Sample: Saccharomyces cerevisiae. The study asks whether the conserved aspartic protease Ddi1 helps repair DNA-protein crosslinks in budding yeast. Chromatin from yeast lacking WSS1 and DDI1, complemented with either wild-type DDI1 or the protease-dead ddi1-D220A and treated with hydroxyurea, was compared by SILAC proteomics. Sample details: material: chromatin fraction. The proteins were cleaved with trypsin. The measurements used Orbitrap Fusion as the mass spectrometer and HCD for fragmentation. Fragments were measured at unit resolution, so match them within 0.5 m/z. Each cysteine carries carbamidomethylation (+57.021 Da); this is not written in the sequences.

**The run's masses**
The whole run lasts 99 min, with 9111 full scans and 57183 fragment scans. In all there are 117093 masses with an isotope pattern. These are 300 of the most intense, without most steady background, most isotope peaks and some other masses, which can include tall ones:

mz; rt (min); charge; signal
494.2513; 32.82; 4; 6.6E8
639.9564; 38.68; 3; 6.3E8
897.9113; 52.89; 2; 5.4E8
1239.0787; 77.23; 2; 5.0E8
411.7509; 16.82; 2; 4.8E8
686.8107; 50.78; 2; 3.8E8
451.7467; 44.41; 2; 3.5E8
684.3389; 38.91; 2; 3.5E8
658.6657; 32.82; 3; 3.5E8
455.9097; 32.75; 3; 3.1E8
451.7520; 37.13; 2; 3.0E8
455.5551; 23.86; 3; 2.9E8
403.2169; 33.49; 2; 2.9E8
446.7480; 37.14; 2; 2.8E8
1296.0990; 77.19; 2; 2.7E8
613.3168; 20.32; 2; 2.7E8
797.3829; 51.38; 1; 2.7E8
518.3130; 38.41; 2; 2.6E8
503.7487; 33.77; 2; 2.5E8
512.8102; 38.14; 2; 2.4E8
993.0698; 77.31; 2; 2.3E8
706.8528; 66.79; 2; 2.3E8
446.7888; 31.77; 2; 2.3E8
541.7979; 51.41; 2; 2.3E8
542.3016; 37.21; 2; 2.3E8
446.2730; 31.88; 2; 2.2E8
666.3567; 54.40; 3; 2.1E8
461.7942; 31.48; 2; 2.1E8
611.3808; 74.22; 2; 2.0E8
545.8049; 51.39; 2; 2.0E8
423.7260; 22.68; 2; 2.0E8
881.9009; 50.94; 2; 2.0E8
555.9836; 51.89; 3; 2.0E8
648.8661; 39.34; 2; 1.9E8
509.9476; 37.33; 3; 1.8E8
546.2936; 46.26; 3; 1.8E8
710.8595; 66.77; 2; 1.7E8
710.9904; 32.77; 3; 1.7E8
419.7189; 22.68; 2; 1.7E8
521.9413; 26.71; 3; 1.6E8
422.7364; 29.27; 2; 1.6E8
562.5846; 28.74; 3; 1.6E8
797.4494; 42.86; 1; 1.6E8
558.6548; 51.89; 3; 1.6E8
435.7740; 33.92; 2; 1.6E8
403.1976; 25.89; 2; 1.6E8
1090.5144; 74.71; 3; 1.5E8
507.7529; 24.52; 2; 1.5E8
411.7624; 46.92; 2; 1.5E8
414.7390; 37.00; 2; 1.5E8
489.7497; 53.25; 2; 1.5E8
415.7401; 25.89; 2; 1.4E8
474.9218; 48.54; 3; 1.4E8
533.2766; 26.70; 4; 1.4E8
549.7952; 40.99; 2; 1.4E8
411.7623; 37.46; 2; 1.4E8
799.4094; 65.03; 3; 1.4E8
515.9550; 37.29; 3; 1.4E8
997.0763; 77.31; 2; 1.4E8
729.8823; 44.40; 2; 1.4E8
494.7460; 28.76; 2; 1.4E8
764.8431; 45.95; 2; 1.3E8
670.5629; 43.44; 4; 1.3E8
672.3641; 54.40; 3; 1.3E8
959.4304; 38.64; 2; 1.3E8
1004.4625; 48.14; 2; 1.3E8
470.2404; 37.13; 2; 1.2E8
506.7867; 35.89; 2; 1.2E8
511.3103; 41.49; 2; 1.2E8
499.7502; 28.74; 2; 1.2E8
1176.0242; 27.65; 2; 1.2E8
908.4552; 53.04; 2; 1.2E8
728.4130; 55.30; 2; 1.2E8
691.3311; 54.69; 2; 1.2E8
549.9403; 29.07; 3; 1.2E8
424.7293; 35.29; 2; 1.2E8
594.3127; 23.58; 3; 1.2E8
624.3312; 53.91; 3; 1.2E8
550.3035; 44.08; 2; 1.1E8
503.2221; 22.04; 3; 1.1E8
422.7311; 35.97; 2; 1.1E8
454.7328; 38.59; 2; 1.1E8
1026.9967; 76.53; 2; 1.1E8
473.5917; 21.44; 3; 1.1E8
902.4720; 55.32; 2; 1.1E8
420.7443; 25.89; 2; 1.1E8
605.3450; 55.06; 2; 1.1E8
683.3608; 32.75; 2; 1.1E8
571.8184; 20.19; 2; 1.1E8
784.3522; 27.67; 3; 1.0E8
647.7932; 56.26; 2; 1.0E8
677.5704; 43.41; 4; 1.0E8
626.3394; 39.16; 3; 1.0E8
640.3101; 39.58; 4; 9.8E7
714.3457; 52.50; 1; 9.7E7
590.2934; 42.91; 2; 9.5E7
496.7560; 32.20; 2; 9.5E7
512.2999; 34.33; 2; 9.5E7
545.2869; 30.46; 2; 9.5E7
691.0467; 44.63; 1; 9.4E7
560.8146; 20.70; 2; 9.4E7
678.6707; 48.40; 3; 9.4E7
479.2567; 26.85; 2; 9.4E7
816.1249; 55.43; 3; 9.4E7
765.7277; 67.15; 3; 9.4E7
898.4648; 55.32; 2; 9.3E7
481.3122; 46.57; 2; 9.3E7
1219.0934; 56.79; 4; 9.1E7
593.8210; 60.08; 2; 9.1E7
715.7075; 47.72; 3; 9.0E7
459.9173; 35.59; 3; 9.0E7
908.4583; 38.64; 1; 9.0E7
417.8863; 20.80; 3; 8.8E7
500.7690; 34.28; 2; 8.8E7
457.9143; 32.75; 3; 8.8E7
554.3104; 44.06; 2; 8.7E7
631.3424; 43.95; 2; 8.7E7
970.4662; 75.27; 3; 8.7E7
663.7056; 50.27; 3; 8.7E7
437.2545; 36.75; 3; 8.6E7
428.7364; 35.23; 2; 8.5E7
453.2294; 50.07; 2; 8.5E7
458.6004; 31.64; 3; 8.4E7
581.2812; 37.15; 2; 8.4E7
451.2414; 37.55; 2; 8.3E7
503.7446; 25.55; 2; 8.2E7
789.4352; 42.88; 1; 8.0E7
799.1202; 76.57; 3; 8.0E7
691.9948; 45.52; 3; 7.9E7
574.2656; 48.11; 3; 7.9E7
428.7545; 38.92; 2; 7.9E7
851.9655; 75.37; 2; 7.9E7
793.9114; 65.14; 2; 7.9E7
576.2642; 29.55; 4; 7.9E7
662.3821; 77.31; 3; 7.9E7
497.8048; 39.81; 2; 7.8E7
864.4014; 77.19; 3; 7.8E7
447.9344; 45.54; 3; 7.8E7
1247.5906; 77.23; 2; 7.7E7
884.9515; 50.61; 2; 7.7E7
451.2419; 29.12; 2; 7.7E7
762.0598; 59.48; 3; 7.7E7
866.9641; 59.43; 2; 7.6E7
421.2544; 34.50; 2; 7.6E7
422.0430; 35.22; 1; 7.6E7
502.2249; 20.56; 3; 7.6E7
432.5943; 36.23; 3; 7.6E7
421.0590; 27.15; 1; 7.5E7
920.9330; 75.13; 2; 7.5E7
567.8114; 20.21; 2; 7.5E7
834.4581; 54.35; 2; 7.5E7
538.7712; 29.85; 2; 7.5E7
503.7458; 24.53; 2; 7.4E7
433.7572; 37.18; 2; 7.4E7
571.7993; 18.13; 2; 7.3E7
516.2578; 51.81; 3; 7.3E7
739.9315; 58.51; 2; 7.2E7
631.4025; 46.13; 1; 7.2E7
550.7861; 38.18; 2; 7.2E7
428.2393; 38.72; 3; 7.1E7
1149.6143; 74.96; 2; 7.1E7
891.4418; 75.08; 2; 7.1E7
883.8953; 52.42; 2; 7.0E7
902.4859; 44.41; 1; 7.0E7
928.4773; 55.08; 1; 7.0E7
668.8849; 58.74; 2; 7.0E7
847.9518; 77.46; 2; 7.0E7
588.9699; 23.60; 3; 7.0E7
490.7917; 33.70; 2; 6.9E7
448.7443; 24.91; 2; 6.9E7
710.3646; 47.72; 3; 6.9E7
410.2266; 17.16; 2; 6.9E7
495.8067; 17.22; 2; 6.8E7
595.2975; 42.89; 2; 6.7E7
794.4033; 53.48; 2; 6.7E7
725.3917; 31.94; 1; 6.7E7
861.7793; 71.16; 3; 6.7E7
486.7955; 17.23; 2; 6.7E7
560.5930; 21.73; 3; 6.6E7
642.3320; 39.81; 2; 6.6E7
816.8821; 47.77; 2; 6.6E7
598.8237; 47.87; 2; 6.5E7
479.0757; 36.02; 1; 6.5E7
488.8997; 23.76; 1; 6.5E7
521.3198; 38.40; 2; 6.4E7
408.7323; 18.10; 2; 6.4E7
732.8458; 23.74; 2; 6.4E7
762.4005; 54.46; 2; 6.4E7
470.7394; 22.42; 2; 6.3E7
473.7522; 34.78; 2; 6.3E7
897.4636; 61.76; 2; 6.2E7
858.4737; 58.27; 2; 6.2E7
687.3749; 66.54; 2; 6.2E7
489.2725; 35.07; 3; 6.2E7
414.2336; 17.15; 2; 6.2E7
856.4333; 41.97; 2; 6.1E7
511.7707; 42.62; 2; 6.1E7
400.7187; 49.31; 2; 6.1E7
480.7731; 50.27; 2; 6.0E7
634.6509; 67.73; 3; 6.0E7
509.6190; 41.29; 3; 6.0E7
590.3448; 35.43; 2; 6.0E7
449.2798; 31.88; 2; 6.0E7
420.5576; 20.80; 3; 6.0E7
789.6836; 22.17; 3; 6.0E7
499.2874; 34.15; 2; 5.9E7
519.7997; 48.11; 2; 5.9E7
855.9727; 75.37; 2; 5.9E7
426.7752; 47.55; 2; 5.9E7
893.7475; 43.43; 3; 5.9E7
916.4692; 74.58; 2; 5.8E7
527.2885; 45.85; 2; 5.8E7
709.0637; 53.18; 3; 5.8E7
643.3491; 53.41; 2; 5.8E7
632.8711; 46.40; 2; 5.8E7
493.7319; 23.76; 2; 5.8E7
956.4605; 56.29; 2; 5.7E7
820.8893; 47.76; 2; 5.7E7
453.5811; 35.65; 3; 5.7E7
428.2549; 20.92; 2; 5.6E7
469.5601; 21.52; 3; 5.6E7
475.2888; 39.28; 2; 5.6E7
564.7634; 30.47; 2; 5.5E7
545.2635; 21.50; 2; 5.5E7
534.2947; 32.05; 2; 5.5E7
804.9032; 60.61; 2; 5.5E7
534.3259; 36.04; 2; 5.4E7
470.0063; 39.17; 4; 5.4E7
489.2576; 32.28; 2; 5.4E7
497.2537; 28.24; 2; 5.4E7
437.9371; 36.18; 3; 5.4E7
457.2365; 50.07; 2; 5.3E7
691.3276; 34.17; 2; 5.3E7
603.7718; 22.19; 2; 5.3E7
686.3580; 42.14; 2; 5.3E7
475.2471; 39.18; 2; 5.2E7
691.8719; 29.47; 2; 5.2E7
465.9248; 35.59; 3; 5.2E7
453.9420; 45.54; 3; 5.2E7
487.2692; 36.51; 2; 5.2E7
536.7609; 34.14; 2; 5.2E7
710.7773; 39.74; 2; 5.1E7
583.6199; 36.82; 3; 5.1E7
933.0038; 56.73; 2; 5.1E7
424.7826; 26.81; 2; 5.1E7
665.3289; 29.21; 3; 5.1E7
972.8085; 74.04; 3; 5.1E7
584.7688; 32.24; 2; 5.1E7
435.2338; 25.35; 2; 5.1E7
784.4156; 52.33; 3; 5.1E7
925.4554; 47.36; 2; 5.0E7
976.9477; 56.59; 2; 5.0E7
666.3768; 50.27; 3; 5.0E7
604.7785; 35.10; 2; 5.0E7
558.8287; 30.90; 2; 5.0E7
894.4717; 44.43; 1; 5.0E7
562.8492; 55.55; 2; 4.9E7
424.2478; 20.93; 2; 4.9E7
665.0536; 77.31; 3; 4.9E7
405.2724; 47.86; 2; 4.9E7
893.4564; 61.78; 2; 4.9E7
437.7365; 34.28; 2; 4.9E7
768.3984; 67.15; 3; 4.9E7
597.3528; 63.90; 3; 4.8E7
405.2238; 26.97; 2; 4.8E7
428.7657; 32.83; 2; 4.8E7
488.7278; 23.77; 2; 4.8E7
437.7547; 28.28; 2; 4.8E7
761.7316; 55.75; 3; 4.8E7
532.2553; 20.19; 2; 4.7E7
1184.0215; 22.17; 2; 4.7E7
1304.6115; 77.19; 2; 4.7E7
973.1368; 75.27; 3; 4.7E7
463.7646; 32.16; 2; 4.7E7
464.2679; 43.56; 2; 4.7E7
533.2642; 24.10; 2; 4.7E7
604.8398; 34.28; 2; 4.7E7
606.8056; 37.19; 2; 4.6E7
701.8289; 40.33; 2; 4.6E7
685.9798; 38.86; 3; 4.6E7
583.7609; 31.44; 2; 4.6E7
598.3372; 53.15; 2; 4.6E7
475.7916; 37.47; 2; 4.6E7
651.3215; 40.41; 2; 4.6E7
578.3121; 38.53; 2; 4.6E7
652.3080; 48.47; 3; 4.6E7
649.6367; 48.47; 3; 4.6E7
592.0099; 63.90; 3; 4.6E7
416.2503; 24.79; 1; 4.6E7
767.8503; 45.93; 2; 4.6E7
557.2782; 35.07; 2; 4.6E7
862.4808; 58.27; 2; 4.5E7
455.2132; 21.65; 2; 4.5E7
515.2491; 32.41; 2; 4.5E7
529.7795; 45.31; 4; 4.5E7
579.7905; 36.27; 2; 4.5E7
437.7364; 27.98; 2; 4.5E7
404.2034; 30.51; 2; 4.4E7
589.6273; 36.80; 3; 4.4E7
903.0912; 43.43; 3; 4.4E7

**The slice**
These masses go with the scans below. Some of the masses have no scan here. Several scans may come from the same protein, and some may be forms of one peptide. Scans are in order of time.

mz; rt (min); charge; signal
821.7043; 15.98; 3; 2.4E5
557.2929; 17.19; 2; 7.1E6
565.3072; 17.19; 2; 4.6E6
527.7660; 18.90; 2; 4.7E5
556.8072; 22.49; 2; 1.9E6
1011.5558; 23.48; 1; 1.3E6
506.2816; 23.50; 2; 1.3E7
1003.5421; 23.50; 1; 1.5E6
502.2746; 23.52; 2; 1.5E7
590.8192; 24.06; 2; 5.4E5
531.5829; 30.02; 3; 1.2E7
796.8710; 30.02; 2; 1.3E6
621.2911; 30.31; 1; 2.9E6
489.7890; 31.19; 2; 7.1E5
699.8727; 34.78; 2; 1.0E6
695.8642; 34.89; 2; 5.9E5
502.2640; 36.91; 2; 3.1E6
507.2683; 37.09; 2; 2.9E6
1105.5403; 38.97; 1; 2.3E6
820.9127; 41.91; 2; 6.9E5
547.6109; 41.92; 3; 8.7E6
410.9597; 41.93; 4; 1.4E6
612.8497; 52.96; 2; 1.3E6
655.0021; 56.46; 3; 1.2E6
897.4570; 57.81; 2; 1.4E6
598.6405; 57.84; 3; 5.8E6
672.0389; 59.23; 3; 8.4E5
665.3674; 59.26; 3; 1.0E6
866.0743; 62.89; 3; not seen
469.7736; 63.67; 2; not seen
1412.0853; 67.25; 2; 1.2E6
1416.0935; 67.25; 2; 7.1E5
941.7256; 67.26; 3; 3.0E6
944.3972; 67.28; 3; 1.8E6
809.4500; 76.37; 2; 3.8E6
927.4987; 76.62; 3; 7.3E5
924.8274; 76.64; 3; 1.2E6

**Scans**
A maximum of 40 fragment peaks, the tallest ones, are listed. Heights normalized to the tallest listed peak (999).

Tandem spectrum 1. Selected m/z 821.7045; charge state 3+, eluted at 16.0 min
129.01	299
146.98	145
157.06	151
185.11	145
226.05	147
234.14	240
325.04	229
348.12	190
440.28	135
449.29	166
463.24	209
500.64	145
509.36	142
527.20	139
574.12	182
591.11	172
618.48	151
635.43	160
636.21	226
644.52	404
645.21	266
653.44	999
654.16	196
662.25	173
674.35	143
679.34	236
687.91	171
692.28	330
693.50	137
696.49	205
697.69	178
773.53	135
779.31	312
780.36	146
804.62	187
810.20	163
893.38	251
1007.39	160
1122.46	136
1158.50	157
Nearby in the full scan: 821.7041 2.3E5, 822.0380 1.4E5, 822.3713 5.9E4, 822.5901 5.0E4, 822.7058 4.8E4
Best candidate: ENKPNLNSSSSPSNNNSTQDNSK
ID confidence: very strong, 99%
Assignments: y(1)-H2O at 129.01, y(1) at 146.98, b(2)-H2O at 226.05, y(2) at 234.14, y(3) at 348.12, b(8)++ at 449.29, y(4) at 463.24, y(5)-NH3 at 574.12, y(5) at 591.11, y(12)-H2O++ at 644.52, y(12)++ at 653.44, y(6)-H2O at 674.35, b(6)-NH3 at 679.34, y(13)-H2O++ at 687.91, y(6) at 692.28, y(7) at 779.31, y(7) 13C at 780.36, y(8) at 893.38, y(9) at 1007.39, b(11) at 1158.50

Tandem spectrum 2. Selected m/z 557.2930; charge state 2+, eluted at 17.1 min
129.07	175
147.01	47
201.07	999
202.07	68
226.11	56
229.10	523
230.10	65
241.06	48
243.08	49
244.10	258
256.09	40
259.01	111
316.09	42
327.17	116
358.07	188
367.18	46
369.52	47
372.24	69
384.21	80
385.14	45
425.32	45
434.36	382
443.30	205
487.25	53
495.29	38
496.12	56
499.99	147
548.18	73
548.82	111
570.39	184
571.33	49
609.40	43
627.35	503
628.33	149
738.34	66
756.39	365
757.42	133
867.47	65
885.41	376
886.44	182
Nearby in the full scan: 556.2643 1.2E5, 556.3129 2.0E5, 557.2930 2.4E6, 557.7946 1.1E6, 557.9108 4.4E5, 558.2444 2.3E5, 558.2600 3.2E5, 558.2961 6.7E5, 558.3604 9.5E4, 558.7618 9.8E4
Best candidate: DLEEGPTKPK
ID confidence: very strong, 99%
Assignments: y(1)-H2O at 129.07, y(1) at 147.01, a(2) at 201.07, y(2)-H2O at 226.11, b(2) at 229.10, y(2) at 244.10, b(3) at 358.07, y(3) at 372.24, y(8)-H2O++ at 434.36, y(8)++ at 443.30, b(4) at 487.25, y(9)++ at 499.99, precursor-H2O++ at 548.18, y(5) at 570.39, y(5) 13C at 571.33, y(6)-H2O at 609.40, y(6) at 627.35, y(6) 13C at 628.33, y(7)-H2O at 738.34, y(7) at 756.39, y(7) 13C at 757.42, y(8)-H2O at 867.47, y(8) at 885.41, y(8) 13C at 886.44

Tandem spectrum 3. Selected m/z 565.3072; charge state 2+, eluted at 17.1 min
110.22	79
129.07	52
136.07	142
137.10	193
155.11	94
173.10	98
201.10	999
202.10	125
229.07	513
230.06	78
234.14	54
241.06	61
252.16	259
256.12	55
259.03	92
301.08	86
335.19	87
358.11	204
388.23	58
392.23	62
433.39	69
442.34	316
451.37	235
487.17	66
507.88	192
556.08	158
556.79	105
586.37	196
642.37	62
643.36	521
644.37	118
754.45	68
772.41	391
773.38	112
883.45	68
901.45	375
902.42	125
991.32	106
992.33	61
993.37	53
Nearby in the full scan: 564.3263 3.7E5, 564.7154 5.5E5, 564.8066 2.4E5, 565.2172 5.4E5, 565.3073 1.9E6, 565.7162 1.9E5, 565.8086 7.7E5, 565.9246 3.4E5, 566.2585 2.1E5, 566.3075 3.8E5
Compared with scan 2, the neutral mass is about 16.03 Da heavier. Shared peaks include scan 2's b(2), b(3) and b(4). Shifted by that mass: scan 2's y(3) to 388.23, y(5) to 586.37, y(6) to 643.36, y(7) to 772.41, y(8) to 901.45.
Best candidate: DLEEGPTK(+8.01)PK(+8.01)
ID confidence: very strong, 99%
Assignments: y(1)-H2O at 137.10, y(1) at 155.11, a(2) at 201.10, b(2) at 229.07, y(2)-H2O at 234.14, y(2) at 252.16, b(3) at 358.11, y(3) at 388.23, y(8)-H2O++ at 442.34, y(8)++ at 451.37, b(4) at 487.17, y(9)++ at 507.88, precursor-H2O++ at 556.08, y(5) at 586.37, y(6) at 643.36, y(6) 13C at 644.37, y(7)-H2O at 754.45, y(7) at 772.41, y(7) 13C at 773.38, y(8)-H2O at 883.45, y(8) at 901.45, y(8) 13C at 902.42

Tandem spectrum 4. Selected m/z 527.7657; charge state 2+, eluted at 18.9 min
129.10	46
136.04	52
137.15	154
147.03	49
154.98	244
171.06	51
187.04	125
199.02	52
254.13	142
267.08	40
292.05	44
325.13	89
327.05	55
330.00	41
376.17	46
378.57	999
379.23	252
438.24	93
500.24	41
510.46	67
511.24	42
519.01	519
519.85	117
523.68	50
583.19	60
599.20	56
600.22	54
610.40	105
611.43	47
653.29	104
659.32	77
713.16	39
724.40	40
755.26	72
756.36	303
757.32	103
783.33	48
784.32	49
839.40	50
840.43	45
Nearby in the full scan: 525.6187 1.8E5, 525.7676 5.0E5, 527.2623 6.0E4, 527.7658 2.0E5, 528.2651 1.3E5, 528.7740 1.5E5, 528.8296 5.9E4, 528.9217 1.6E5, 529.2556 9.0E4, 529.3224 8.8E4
Best candidate: QSDNGDLAVK(+8.01)
ID confidence: very strong, 99%
Assignments: y(1)-H2O at 137.15, y(1) at 154.98, b(2)-NH3 at 199.02, y(2) at 254.13, y(3) at 325.13, y(4) at 438.24, precursor-H2O++ at 519.01, b(6)-H2O at 599.20, y(6) at 610.40, y(6) 13C at 611.43, b(7)-NH3 at 713.16, y(7) at 724.40, b(8)-H2O at 783.33, b(8)-NH3 at 784.32, y(8) at 839.40

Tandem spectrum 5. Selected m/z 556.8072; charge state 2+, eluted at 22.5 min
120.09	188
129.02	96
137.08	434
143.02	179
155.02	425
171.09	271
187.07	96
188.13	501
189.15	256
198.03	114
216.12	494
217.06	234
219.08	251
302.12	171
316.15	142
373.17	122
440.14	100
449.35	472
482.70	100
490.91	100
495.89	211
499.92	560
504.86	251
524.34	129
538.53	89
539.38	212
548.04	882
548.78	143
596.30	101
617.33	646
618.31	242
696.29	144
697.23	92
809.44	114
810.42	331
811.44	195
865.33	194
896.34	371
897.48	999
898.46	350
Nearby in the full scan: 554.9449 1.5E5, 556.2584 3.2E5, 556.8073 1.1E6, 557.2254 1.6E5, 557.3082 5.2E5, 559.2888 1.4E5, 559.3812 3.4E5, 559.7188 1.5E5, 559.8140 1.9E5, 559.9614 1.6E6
Best candidate: NTSGK(+8.01)PFAFK(+8.01)
ID confidence: very strong, 99%
Assignments: F immonium at 120.09, y(1)-H2O at 137.08, y(1) at 155.02, a(2) at 188.13, b(2)-H2O at 198.03, b(2) at 216.12, y(2) at 302.12, y(3) at 373.17, y(8)++ at 449.35, y(9)-H2O++ at 490.91, y(9)++ at 499.92, precursor-H2O++ at 548.04, y(5) at 617.33, y(5) 13C at 618.31, y(7) at 810.42, y(8) at 897.48, y(8) 13C at 898.46

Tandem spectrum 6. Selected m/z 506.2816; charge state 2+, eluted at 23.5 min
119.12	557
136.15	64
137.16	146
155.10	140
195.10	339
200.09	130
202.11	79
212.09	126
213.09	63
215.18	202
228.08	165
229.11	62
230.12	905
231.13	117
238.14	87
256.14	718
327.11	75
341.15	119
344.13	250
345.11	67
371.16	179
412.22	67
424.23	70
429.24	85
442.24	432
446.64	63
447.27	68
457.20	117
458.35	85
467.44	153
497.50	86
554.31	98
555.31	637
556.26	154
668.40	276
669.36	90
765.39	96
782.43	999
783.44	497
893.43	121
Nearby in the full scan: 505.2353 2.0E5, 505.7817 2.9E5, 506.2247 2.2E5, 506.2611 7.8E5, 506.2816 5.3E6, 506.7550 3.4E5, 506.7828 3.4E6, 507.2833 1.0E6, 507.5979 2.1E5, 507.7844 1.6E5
Best candidate: TQNIIADTK(+8.01)
ID confidence: very strong, 99%
Assignments: y(1)-H2O at 137.16, y(1) at 155.10, a(2) at 202.11, b(2)-H2O at 212.09, b(2) at 230.12, y(2)-H2O at 238.14, y(2) at 256.14, b(3)-NH3 at 327.11, b(3) at 344.13, y(3) at 371.16, y(4)-H2O at 424.23, a(4) at 429.24, y(4) at 442.24, y(8)-H2O++ at 446.64, b(4) at 457.20, precursor-H2O++ at 497.50, y(5) at 555.31, y(5) 13C at 556.26, y(6) at 668.40, y(6) 13C at 669.36, y(7)-NH3 at 765.39, y(7) at 782.43, y(7) 13C at 783.44, y(8)-NH3 at 893.43

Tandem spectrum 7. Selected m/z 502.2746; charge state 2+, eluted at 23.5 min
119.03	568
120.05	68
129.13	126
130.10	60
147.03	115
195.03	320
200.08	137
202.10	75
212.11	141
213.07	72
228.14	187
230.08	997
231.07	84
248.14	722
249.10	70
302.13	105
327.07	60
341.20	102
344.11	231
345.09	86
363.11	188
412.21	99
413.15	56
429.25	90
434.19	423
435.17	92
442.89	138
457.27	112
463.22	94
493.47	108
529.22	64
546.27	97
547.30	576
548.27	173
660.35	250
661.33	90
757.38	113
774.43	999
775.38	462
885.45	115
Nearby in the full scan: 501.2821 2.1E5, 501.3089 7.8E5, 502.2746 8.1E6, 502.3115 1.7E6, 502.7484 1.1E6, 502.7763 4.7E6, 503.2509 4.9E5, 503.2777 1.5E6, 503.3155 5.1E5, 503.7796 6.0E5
Compared with scan 6, the neutral mass is about 8.01 Da lighter. Shared peaks include that scan's b(2), b(3) and b(4). Moved by the same mass: scan 6's y(1) to 147.03, y(2) to 248.14, y(3) to 363.11, y(4) to 434.19, y(5) to 547.30.
Best candidate: TQNIIADTK
ID confidence: very strong, 99%
Assignments: y(1)-H2O at 129.13, y(1) at 147.03, a(2) at 202.10, b(2)-H2O at 212.11, b(2) at 230.08, y(2) at 248.14, b(3)-NH3 at 327.07, b(3) at 344.11, y(3) at 363.11, a(4) at 429.25, y(4) at 434.19, y(4) 13C at 435.17, y(8)-H2O++ at 442.89, b(4) at 457.27, precursor-H2O++ at 493.47, y(5)-H2O at 529.22, y(5) at 547.30, y(5) 13C at 548.27, y(6) at 660.35, y(6) 13C at 661.33, y(7)-NH3 at 757.38, y(7) at 774.43, y(7) 13C at 775.38, y(8)-NH3 at 885.45

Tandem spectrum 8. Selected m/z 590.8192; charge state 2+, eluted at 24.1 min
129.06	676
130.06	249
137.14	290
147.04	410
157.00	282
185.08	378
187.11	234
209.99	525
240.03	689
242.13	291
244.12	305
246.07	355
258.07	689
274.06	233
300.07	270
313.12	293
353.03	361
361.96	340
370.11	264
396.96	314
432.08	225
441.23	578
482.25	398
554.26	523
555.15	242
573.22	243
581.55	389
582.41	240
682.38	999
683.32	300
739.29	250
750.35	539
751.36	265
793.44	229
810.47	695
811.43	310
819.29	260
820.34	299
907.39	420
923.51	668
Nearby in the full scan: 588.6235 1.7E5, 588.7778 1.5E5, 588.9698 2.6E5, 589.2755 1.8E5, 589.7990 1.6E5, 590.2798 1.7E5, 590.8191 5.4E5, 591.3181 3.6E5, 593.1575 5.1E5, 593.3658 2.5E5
Best candidate: EQIQQLQQR(+10.01)
ID confidence: very strong, 99%
Assignments: y(1) at 185.08, b(2)-H2O at 240.03, b(2) at 258.07, y(2) at 313.12, y(3) at 441.23, y(4) at 554.26, y(4) 13C at 555.15, precursor-H2O++ at 581.55, y(5) at 682.38, y(5) 13C at 683.32, y(6)-NH3 at 793.44, y(6) at 810.47, y(6) 13C at 811.43, y(7) at 923.51

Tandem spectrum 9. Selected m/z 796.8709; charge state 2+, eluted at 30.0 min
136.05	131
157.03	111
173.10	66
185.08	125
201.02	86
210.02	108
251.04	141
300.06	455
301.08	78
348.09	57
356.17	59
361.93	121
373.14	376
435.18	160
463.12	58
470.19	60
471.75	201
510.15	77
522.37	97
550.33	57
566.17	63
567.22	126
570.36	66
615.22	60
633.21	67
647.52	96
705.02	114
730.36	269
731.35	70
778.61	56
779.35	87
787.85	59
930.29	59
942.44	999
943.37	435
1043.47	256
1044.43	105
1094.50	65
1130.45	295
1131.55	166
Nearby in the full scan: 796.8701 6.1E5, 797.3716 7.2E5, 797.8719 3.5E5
Best candidate: LAN(+0.98)YSTPDYGHPTR
ID confidence: very strong, 99%
Assignments: Y immonium at 136.05, a(2) or y(1)-H2O at 157.03, b(2) at 185.08, b(3) at 300.06, y(3)-NH3 at 356.17, y(3) at 373.14, a(4) at 435.18, b(4) at 463.12, y(8)++ at 471.75, y(4) at 510.15, y(9)++ at 522.37, y(10)++ at 566.17, y(5) at 567.22, b(6)-H2O at 633.21, y(11)++ at 647.52, y(12)++ at 705.02, y(6) at 730.36, precursor-H2O++ at 787.85, y(8) at 942.44, y(8) 13C at 943.37, y(9) at 1043.47, y(9) 13C at 1044.43, y(10) at 1130.45, y(10) 13C at 1131.55

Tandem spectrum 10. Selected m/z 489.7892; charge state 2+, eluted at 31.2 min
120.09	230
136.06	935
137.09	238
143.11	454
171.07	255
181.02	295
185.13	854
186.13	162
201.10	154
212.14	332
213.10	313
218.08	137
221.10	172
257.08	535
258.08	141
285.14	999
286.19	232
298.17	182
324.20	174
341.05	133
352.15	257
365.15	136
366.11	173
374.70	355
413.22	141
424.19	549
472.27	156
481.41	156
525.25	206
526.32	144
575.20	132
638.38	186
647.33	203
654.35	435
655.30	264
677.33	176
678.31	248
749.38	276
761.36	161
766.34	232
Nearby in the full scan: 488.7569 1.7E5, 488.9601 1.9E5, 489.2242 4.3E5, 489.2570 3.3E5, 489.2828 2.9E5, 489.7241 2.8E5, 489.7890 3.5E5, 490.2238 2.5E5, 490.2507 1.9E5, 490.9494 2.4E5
Best candidate: LVQITPDGK(+8.01)
ID confidence: very strong, 99%
Assignments: a(2) at 185.13, y(2) at 212.14, b(3)-NH3 at 324.20, b(3) at 341.05, y(4) at 424.19, y(5) at 525.25, y(6) at 638.38, b(7)-H2O or y(7)-NH3 at 749.38, y(7) at 766.34

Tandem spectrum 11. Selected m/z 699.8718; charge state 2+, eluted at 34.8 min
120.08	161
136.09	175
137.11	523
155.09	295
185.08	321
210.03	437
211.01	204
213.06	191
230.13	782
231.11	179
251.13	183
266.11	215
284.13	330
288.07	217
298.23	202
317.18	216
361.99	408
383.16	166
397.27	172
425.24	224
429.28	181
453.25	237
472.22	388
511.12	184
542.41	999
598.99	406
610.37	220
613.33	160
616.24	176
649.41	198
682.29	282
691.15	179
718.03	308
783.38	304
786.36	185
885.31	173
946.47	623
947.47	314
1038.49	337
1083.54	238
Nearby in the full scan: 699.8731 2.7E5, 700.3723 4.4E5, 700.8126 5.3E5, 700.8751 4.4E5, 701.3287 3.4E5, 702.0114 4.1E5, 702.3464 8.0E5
Best candidate: TTLHYAVSELEK(+8.01)
ID confidence: very strong, 99%
Assignments: Y immonium at 136.09, y(1)-H2O at 137.11, y(1) at 155.09, b(2)-H2O at 185.08, y(2)-H2O at 266.11, y(2) at 284.13, a(3) at 288.07, b(3)-H2O at 298.23, y(7)-H2O++ at 383.16, y(3) at 397.27, a(4) at 425.24, b(4) at 453.25, y(9)++ at 542.41, y(10)++ at 598.99, y(5) at 613.33, b(5) at 616.24, y(11)++ at 649.41, precursor-H2O++ at 691.15, y(7) at 783.38, b(7) at 786.36, y(8) at 946.47, y(8) 13C at 947.47, y(9) at 1083.54

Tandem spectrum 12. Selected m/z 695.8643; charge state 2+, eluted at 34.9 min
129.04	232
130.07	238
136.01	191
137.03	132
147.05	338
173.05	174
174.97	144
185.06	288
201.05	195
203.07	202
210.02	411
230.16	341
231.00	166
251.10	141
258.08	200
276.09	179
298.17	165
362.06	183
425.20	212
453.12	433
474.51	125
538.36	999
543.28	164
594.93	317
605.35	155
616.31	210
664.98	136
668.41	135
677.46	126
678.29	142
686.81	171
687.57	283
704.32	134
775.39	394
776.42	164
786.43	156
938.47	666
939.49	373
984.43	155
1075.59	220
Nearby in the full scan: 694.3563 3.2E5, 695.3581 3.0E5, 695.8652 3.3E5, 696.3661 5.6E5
Compared with scan 11, this peptide measures about 8.02 Da lighter. Recurring here: that scan's b(4), b(5) and b(7). Shifted by that mass: that scan's y(1) to 147.05, y(2) to 276.09, y(5) to 605.35, y(7) to 775.39, y(8) to 938.47.
Best candidate: TTLHYAVSELEK
ID confidence: very strong, 99%
Assignments: y(1)-H2O at 129.04, y(1)-NH3 at 130.07, Y immonium at 136.01, y(1) at 147.05, a(2) at 174.97, b(2)-H2O at 185.06, b(2) at 203.07, y(2)-H2O at 258.08, y(2) at 276.09, b(3)-H2O at 298.17, a(4) at 425.20, b(4) at 453.12, y(9)++ at 538.36, y(10)++ at 594.93, y(5) at 605.35, b(5) at 616.31, precursor-H2O++ at 686.81, y(6) at 704.32, y(7) at 775.39, y(7) 13C at 776.42, b(7) at 786.43, y(8) at 938.47, y(8) 13C at 939.49, b(9)-H2O at 984.43, y(9) at 1075.59

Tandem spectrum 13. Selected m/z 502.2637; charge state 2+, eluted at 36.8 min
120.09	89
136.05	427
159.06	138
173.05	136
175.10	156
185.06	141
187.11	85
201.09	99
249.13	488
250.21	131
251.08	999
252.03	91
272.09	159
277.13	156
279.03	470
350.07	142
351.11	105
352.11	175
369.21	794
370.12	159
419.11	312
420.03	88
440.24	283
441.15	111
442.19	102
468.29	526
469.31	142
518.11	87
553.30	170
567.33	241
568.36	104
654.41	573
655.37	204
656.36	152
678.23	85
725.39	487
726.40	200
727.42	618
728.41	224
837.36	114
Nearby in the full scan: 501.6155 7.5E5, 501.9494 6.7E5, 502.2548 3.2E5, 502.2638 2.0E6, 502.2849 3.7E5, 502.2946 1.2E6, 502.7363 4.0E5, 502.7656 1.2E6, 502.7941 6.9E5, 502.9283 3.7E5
Best candidate: DYASVVPPR
ID confidence: very strong, 99%
Assignments: Y immonium at 136.05, y(1) at 175.10, a(2) at 251.08, y(2) at 272.09, b(2) at 279.03, b(3) at 350.07, y(3) at 369.21, y(3) 13C at 370.12, b(4)-H2O at 419.11, b(4)-H2O 13C at 420.03, y(4) at 468.29, y(4) 13C at 469.31, b(5)-H2O at 518.11, y(5) at 567.33, y(5) 13C at 568.36, y(6) at 654.41, y(6) 13C at 655.37, y(7) at 725.39, y(7) 13C at 726.40

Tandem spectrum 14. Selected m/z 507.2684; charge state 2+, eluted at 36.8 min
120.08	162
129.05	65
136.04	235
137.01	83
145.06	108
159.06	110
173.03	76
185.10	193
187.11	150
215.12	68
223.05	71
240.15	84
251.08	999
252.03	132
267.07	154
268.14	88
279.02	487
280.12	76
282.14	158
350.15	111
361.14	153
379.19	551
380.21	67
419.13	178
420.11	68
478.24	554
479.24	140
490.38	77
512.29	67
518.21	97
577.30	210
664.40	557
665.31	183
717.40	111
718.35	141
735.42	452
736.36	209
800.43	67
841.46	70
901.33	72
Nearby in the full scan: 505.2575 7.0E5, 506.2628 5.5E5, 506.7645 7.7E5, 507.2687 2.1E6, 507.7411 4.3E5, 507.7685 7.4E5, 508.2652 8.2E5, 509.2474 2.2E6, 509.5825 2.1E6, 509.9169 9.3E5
Relative to scan 13, the neutral mass is about 10.01 Da heavier. Recurring here: scan 13's b(2) and b(3). Shifted by that mass: scan 13's y(1) to 185.10, y(2) to 282.14, y(3) to 379.19, y(4) to 478.24, y(5) to 577.30.
Best candidate: DYASVVPPR(+10.01)
ID confidence: very strong, 99%
Assignments: Y immonium at 136.04, y(1) at 185.10, y(4)++ at 240.15, a(2) at 251.08, b(2) at 279.02, y(2) at 282.14, b(3) at 350.15, y(3)-H2O at 361.14, y(3) at 379.19, y(3) 13C at 380.21, b(4)-H2O at 419.13, y(4) at 478.24, y(4) 13C at 479.24, b(5)-H2O at 518.21, y(5) at 577.30, y(6) at 664.40, y(6) 13C at 665.31, y(7)-H2O at 717.40, y(7)-NH3 at 718.35, y(7) at 735.42, y(7) 13C at 736.36

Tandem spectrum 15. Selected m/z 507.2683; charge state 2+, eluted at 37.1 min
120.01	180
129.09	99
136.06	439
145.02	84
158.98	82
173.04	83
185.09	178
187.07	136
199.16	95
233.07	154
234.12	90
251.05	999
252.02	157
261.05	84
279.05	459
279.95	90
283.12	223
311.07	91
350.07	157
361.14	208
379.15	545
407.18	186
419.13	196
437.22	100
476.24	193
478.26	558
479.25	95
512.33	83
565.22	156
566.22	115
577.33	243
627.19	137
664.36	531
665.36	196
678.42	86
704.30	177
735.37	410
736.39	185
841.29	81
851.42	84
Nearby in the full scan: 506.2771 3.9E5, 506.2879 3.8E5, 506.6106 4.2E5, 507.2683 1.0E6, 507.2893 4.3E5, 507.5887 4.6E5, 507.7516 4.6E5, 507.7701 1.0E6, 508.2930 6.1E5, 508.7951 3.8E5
The same precursor as scan 14 and at about the same time. Recurring here: that scan's b(2), b(3), y(1), y(3), y(4), y(5), y(6) and y(7).
Best candidate: DYASVVPPR(+10.01)
ID confidence: very strong, 99%
Assignments: Y immonium at 136.06, y(1) at 185.09, a(2) at 251.05, b(2)-H2O at 261.05, b(2) at 279.05, b(3) at 350.07, y(3)-H2O at 361.14, y(3) at 379.15, b(4)-H2O at 419.13, b(4) at 437.22, y(4) at 478.26, y(4) 13C at 479.25, y(5) at 577.33, y(6) at 664.36, y(6) 13C at 665.36, a(7) at 704.30, y(7) at 735.37, y(7) 13C at 736.39

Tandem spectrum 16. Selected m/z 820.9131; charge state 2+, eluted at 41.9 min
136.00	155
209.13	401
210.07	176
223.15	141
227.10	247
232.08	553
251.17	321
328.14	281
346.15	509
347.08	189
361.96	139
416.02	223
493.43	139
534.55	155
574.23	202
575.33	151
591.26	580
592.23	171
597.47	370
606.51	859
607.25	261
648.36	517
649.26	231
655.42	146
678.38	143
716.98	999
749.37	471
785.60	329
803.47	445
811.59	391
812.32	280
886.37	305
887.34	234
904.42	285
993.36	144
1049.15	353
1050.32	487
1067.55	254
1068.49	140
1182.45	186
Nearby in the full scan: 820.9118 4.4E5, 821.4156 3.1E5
Best candidate: AHHLN(+0.98)YTLVPFDGR
ID confidence: very strong, 98%
Assignments: Y immonium at 136.00, b(2) at 209.13, y(2) at 232.08, b(3)-H2O at 328.14, b(3) at 346.15, y(9)++ at 534.55, b(5) at 574.23, y(5) at 591.26, y(5) 13C at 592.23, y(11)++ at 648.36, y(12)++ at 716.98, y(13)++ at 785.60, y(7) at 803.47, precursor-H2O++ at 811.59, y(8) at 904.42, y(9) at 1067.55, y(9) 13C at 1068.49, y(10) at 1182.45

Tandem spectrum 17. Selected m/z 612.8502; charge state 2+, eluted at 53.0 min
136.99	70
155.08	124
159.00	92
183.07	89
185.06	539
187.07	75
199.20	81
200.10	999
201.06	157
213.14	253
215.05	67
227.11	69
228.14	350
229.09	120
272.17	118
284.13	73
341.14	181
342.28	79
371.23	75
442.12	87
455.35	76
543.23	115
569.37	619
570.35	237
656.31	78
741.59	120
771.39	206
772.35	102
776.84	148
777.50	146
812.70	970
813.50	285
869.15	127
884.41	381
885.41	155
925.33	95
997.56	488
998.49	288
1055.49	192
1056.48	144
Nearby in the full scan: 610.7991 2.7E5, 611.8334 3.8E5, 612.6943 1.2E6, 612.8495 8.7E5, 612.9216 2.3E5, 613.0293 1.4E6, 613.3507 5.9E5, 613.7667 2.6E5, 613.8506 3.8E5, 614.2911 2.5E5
Best candidate: NILIDITATDK(+8.01)
ID confidence: very strong, 99%
Assignments: y(1)-H2O at 136.99, y(1) at 155.08, a(2) at 200.10, b(2) at 228.14, y(5)++ at 272.17, b(3) at 341.14, y(3) at 371.23, y(4) at 442.12, y(5) at 543.23, b(5) at 569.37, b(5) 13C at 570.35, y(6) at 656.31, y(7) at 771.39, y(7) 13C at 772.35, y(8) at 884.41, y(8) 13C at 885.41, y(9) at 997.56, y(9) 13C at 998.49

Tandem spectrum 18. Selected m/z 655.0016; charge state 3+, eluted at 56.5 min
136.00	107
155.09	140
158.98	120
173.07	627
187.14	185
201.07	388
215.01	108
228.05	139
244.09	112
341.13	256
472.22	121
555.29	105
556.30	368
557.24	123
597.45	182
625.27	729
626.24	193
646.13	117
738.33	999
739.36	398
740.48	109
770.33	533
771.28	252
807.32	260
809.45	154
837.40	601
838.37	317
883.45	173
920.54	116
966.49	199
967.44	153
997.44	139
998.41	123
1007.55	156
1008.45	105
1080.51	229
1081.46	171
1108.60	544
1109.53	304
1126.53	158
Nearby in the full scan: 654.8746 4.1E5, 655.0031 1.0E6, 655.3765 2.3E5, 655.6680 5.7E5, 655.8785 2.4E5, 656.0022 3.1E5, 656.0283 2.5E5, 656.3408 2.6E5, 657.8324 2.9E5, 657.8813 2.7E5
Best candidate: R(+10.01)EVDDLVENLDVSQWK(+8.01)
ID confidence: very strong, 99%
Assignments: y(1) at 155.09, W immonium at 158.98, y(2) at 341.13, y(4) at 556.30, y(4) 13C at 557.24, b(10)++ at 597.45, b(5) at 625.27, b(5) 13C at 626.24, b(6) at 738.33, b(6) 13C at 739.36, y(6) at 770.33, y(6) 13C at 771.28, a(7) at 809.45, b(7) at 837.40, b(7) 13C at 838.37, y(7) at 883.45, b(8) at 966.49, b(8) 13C at 967.44, y(8) at 997.44, b(9) at 1080.51, b(9) 13C at 1081.46, y(9) at 1126.53

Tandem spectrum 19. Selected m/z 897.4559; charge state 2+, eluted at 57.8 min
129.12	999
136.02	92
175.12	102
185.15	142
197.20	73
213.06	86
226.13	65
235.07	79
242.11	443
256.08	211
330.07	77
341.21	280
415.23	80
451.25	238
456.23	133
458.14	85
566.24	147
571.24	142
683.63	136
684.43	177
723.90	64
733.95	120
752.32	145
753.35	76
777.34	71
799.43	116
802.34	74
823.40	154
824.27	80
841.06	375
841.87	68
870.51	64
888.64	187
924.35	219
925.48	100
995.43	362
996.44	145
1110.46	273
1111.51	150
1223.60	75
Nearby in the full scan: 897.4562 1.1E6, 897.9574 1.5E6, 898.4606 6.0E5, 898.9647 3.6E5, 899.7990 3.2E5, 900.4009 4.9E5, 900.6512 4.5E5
Best candidate: IKVDDLN(+0.98)ATAWDLYR
ID confidence: very strong, 99%
Assignments: Y immonium at 136.02, y(1) at 175.12, b(2) at 242.11, b(3) at 341.21, y(3) at 451.25, b(4) at 456.23, y(4) at 566.24, b(5) at 571.24, b(6) at 684.43, y(5) at 752.32, y(5) 13C at 753.35, y(13)++ at 777.34, b(7) at 799.43, y(6) at 823.40, y(6) 13C at 824.27, y(14)++ at 841.06, b(8) at 870.51, precursor-H2O++ at 888.64, y(7) at 924.35, y(7) 13C at 925.48, y(8) at 995.43, y(8) 13C at 996.44, y(9) at 1110.46, y(9) 13C at 1111.51, y(10) at 1223.60

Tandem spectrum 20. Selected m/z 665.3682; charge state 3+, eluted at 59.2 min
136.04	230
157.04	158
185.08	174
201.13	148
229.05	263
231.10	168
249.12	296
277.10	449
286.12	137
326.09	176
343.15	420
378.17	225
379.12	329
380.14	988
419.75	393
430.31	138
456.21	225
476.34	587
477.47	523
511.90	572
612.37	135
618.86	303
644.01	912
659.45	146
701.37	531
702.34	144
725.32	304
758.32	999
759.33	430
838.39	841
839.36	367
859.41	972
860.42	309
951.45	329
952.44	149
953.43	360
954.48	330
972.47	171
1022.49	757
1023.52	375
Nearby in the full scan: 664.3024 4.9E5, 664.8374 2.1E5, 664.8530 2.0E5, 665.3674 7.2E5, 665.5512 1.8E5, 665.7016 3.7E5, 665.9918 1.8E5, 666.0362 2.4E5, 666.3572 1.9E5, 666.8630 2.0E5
Best candidate: NERPDIIIAITGGGMIPAR
ID confidence: very strong, 99%
Assignments: y(1)-H2O at 157.04, y(2)-NH3 at 229.05, b(4)++ at 249.12, y(3)-NH3 at 326.09, y(3) at 343.15, b(7)++ at 419.75, y(9)++ at 430.31, y(4) at 456.21, b(8)++ at 476.34, b(9)++ at 511.90, b(5) at 612.37, b(11)++ at 618.86, precursor-H2O+++ at 659.45, y(7) at 701.37, y(7) 13C at 702.34, b(6) at 725.32, y(8) at 758.32, y(8) 13C at 759.33, b(7) at 838.39, b(7) 13C at 839.36, y(9) at 859.41, y(9) 13C at 860.42, b(8) at 951.45, b(8) 13C at 952.44, y(10) at 972.47, b(9) at 1022.49, b(9) 13C at 1023.52

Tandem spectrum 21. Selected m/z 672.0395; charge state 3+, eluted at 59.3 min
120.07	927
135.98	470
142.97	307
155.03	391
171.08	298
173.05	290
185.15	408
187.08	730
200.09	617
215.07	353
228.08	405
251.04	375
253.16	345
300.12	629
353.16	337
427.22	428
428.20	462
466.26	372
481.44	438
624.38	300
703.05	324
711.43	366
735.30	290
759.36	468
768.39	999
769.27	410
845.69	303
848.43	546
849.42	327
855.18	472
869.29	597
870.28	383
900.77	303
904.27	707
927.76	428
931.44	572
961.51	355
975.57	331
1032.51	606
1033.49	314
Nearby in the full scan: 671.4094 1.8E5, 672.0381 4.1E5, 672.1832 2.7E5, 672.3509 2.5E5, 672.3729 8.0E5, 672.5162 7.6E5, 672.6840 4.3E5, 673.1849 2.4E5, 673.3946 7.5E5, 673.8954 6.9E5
Best candidate: NER(+10.01)PDIIIAITGGGMIPAR(+10.01)
ID confidence: very strong, 99%
Assignments: y(1) at 185.15, y(3) at 353.16, y(4) at 466.26, b(8)++ at 481.44, y(7) at 711.43, b(6) at 735.30, y(8) at 768.39, y(8) 13C at 769.27, b(7) at 848.43, b(7) 13C at 849.42, b(8) at 961.51, b(9) at 1032.51, b(9) 13C at 1033.49

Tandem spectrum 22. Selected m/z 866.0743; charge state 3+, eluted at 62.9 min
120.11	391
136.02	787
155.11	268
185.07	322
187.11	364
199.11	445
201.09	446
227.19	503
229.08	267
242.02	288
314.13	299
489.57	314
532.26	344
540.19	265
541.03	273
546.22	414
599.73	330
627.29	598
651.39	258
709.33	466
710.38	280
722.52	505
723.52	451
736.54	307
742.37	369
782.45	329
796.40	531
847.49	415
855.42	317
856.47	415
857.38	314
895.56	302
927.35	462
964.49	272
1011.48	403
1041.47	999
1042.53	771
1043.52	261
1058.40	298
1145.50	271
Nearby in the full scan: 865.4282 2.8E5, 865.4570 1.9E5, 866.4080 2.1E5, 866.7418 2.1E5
Best candidate: TLLKPNDLTTYYDMMSYADNAR
ID confidence: strong, 90%
Assignments: Y immonium at 136.02, a(2) at 187.11, y(5) at 546.22, y(6) at 709.33, y(6) 13C at 710.38, b(7) at 782.45, y(7) at 796.40, b(8) at 895.56, y(8) at 927.35, y(9) at 1058.40

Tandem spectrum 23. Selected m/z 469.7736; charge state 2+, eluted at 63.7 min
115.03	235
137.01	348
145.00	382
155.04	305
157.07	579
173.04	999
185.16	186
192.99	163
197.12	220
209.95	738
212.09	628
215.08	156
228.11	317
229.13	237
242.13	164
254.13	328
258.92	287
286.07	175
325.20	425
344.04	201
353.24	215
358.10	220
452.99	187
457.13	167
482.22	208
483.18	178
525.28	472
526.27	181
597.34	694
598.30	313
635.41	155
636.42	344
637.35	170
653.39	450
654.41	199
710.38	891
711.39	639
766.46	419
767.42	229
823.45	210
Best candidate: NLNDTIIK(+8.01)
ID confidence: very strong, 98%
Assignments: y(1)-H2O at 137.01, y(1) at 155.04, b(2)-H2O at 209.95, b(2) at 228.11, b(3)-NH3 at 325.20, b(4) at 457.13, y(4) at 482.22, y(5) at 597.34, y(5) 13C at 598.30, y(6) at 711.39

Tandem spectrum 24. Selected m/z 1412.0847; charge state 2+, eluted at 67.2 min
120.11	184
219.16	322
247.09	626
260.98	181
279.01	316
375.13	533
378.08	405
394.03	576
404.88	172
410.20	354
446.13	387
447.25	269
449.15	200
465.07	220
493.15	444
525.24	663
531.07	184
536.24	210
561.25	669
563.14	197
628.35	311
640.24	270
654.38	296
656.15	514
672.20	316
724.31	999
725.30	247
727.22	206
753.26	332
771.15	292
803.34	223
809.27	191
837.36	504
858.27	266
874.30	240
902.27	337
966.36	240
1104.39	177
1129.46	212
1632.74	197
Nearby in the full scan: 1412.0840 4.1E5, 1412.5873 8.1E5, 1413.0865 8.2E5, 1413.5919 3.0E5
Best candidate: VFMDYDMMASPNYEYEIYDANNK
ID confidence: very strong, 99%
Assignments: F immonium at 120.11, a(2) at 219.16, b(2) at 247.09, y(2) at 260.98, y(3) at 375.13, b(3) at 378.08, y(4) at 446.13, a(4) at 465.07, b(4) at 493.15, y(5) at 561.25, b(5) at 656.15, y(6) at 724.31, y(6) 13C at 725.30, b(6)-H2O at 753.26, b(6) at 771.15, y(7) at 837.36, a(7) at 874.30, b(7) at 902.27, y(8) at 966.36, b(9) at 1104.39, y(9) at 1129.46, y(13) at 1632.74

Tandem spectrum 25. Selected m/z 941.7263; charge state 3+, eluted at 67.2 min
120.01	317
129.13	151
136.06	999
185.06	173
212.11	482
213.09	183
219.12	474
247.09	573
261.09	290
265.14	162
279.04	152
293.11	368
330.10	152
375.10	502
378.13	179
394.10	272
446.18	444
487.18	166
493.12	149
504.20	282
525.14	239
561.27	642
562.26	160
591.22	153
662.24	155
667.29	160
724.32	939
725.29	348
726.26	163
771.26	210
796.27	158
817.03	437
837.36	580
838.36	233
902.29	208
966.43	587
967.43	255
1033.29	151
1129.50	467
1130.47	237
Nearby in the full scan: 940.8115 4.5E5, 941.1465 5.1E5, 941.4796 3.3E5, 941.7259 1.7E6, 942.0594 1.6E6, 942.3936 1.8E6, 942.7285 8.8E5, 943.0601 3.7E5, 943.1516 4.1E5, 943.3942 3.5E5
The same neutral mass as scan 24, at another charge and at about the same time. The peaks in common include that scan's y(2), y(3), y(4), y(5), y(6), y(7), y(8) and y(9).
Best candidate: VFMDYDMMASPNYEYEIYDANNK
ID confidence: very strong, 99%
Assignments: F immonium at 120.01, y(1)-H2O at 129.13, Y immonium at 136.06, a(2) at 219.12, b(2) at 247.09, y(2) at 261.09, y(3) at 375.10, b(3) at 378.13, y(4) at 446.18, b(4) at 493.12, y(5) at 561.27, y(5) 13C at 562.26, y(6) at 724.32, y(6) 13C at 725.29, b(6) at 771.26, y(13)++ at 817.03, y(7) at 837.36, y(7) 13C at 838.36, b(7) at 902.29, y(8) at 966.43, y(8) 13C at 967.43, b(8) at 1033.29, y(9) at 1129.50, y(9) 13C at 1130.47

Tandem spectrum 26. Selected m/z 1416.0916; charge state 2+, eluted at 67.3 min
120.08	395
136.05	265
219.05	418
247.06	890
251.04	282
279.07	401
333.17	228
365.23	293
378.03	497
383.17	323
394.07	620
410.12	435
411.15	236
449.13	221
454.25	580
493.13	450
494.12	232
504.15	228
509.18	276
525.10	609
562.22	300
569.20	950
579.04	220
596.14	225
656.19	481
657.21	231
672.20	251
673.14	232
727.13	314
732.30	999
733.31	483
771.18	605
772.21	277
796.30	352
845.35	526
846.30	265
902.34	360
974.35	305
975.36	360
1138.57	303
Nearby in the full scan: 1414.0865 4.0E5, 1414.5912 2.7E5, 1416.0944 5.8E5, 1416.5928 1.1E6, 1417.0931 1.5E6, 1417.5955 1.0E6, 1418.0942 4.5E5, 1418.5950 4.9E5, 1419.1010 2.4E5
Relative to scan 25, this peptide measures about 8.01 Da heavier. Shared peaks include that scan's b(2), b(3), b(4), b(6) and b(7). Moved by the same mass: scan 25's y(3) to 383.17, y(4) to 454.25, y(5) to 569.20, y(6) to 732.30, y(7) to 845.35.
Best candidate: VFMDYDMMASPNYEYEIYDANNK(+8.01)
ID confidence: very strong, 99%
Assignments: F immonium at 120.08, Y immonium at 136.05, a(2) at 219.05, b(2) at 247.06, y(2)-H2O at 251.04, y(3)-H2O at 365.23, b(3) at 378.03, y(3) at 383.17, y(4) at 454.25, b(4) at 493.13, y(5) at 569.20, b(5) at 656.19, b(5) 13C at 657.21, y(6) at 732.30, y(6) 13C at 733.31, b(6) at 771.18, b(6) 13C at 772.21, y(7) at 845.35, y(7) 13C at 846.30, b(7) at 902.34, y(8) at 974.35

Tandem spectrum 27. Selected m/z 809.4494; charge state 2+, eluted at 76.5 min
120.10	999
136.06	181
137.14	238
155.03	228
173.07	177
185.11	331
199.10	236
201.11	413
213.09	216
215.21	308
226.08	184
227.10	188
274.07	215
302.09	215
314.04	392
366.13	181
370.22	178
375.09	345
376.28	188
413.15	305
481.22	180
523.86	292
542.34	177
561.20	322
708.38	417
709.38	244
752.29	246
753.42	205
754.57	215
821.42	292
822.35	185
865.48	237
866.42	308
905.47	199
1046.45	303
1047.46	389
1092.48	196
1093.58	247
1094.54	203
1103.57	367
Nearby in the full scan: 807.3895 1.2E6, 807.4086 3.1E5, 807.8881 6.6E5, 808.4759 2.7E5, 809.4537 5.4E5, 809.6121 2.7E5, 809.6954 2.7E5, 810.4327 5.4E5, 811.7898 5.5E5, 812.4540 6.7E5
Best candidate: AEIVLNILTTMFSR(+10.01)
ID confidence: very strong, 99%
Assignments: F immonium at 120.10, a(2) at 173.07, y(1) at 185.11, b(2) at 201.11, b(3) at 314.04, b(4) at 413.15, y(6) at 752.29, y(7) at 865.48, b(8) at 866.42, y(9) at 1092.48

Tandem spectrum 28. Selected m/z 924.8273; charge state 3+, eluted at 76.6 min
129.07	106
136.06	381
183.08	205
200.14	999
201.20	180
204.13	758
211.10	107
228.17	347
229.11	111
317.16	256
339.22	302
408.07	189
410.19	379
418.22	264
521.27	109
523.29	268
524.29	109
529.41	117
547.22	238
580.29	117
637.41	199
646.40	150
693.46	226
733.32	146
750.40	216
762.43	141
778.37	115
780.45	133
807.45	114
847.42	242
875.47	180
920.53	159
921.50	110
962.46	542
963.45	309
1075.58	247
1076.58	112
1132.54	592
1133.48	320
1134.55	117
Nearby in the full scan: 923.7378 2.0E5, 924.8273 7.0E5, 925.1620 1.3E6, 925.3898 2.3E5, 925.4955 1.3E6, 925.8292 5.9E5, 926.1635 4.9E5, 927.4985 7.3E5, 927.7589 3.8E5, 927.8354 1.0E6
Best candidate: NIPIQAIGLSLYEDLGLDNSVETIGK
ID confidence: very strong, 99%
Assignments: y(1)-H2O at 129.07, Y immonium at 136.06, a(2) at 200.14, y(2) at 204.13, b(2)-NH3 at 211.10, b(2) at 228.17, y(3) at 317.16, y(4) at 418.22, y(5) at 547.22, b(6) at 637.41, y(6) at 646.40, y(7) at 733.32, b(7) at 750.40, b(8) at 807.45, y(8) at 847.42, b(9) at 920.53, b(9) 13C at 921.50, y(9) at 962.46, y(10) at 1075.58, y(10) 13C at 1076.58, y(11) at 1132.54, y(11) 13C at 1133.48

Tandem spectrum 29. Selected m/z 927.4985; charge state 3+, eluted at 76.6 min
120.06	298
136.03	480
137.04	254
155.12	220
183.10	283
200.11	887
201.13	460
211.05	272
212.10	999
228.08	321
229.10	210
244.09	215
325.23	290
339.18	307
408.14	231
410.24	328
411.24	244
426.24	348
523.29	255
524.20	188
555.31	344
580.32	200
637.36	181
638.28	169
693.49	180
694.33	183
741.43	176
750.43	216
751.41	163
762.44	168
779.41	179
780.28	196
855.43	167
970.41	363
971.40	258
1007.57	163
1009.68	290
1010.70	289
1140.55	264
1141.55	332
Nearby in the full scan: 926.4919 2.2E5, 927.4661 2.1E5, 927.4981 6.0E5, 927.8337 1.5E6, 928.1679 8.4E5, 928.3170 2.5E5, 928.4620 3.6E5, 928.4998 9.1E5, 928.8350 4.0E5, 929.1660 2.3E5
Against scan 28, this peptide measures about 8.01 Da heavier. The peaks in common include scan 28's b(2), b(6) and b(7). Moved by the same mass: that scan's y(2) to 212.10, y(3) to 325.23, y(4) to 426.24, y(5) to 555.31, y(7) to 741.43.
Best candidate: NIPIQAIGLSLYEDLGLDNSVETIGK(+8.01)
ID confidence: very strong, 99%
Assignments: Y immonium at 136.03, y(1) at 155.12, a(2) at 200.11, b(2)-NH3 at 211.05, y(2) at 212.10, b(2) at 228.08, y(3) at 325.23, a(4) at 410.24, y(4) at 426.24, y(5) at 555.31, b(6) at 637.36, y(7) at 741.43, b(7) at 750.43, a(8) at 779.41, y(8) at 855.43, y(9) at 970.41, y(9) 13C at 971.40, b(10) at 1007.57, y(11) at 1140.55

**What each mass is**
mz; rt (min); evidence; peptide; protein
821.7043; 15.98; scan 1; ENKPNLNSSSSPSNNNSTQDNSK; SPT20
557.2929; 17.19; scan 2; DLEEGPTKPK; FPR3
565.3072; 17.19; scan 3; DLEEGPTK(+8.01)PK(+8.01); FPR3
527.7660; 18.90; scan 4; QSDNGDLAVK(+8.01); FRS1
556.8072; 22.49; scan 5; NTSGK(+8.01)PFAFK(+8.01); FPR3
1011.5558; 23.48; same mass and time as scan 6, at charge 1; TQNIIADTK(+8.01); APE3
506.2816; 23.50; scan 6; TQNIIADTK(+8.01); APE3
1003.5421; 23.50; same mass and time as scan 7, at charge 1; TQNIIADTK; APE3
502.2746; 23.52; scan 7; TQNIIADTK; APE3
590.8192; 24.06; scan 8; EQIQQLQQR(+10.01); SPT20
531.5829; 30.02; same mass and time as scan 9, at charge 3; LAN(+0.98)YSTPDYGHPTR; APE3
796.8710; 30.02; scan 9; LAN(+0.98)YSTPDYGHPTR; APE3
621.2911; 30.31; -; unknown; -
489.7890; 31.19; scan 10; LVQITPDGK(+8.01); SEC31
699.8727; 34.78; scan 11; TTLHYAVSELEK(+8.01); XPT1
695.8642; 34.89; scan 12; TTLHYAVSELEK; XPT1
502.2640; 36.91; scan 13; DYASVVPPR; APE3
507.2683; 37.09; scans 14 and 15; DYASVVPPR(+10.01); APE3
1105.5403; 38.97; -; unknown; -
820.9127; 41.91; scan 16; AHHLN(+0.98)YTLVPFDGR; APE3
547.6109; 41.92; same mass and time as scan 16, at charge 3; AHHLN(+0.98)YTLVPFDGR; APE3
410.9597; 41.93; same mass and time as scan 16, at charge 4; AHHLN(+0.98)YTLVPFDGR; APE3
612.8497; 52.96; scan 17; NILIDITATDK(+8.01); FRS1
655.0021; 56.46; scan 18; R(+10.01)EVDDLVENLDVSQWK(+8.01); SEC31
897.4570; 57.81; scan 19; IKVDDLN(+0.98)ATAWDLYR; APE3
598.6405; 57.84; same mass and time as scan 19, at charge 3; IKVDDLN(+0.98)ATAWDLYR; APE3
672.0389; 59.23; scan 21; NER(+10.01)PDIIIAITGGGMIPAR(+10.01); XPT1
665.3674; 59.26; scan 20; NERPDIIIAITGGGMIPAR; XPT1
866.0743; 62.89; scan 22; TLLKPNDLTTYYDMMSYADNAR; SPT20
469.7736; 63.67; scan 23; NLNDTIIK(+8.01); FRT1
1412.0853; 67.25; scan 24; VFMDYDMMASPNYEYEIYDANNK; APE3
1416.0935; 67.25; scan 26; VFMDYDMMASPNYEYEIYDANNK(+8.01); APE3
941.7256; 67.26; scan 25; VFMDYDMMASPNYEYEIYDANNK; APE3
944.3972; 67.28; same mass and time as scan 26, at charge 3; VFMDYDMMASPNYEYEIYDANNK(+8.01); APE3
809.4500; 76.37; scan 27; AEIVLNILTTMFSR(+10.01); FRS1
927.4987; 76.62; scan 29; NIPIQAIGLSLYEDLGLDNSVETIGK(+8.01); XPT1
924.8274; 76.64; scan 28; NIPIQAIGLSLYEDLGLDNSVETIGK; XPT1

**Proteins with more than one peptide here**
- Scans 1, 8 and 22: 3 peptides of SAGA complex subunit SPT20 (SPT20, P50875). These scans cover residues 68-76, 228-250 and 283-304 of its 604 residues.
- Scans 2, 3 and 5: 2 peptides of Peptidyl-prolyl cis-trans isomerase (FPR3, P38911). These scans cover residues 280-289 and 344-353 of its 411 residues.
- Scans 4, 17 and 27: 3 peptides of Phenylalanine--tRNA ligase beta subunit (FRS1, P15624). These scans cover residues 239-249, 252-265 and 422-431 of its 595 residues.
- Scans 6, 7, 9, 13, 14, 15, 16, 19, 24, 25 and 26: 6 peptides of Aminopeptidase Y (APE3, P37302). These scans cover residues 79-107, 191-199, 293-301, 382-404 and 423-436 of its 537 residues.
- Scans 10 and 18: 2 peptides of Protein transport protein SEC31 (SEC31, P38968). These scans cover residues 392-400 and 579-594 of its 1273 residues.
- Scans 11, 12, 20, 21, 28 and 29: 3 peptides of Xanthine phosphoribosyltransferase 1 (XPT1, P47165). These scans cover residues 29-47, 60-85 and 121-132 of its 209 residues.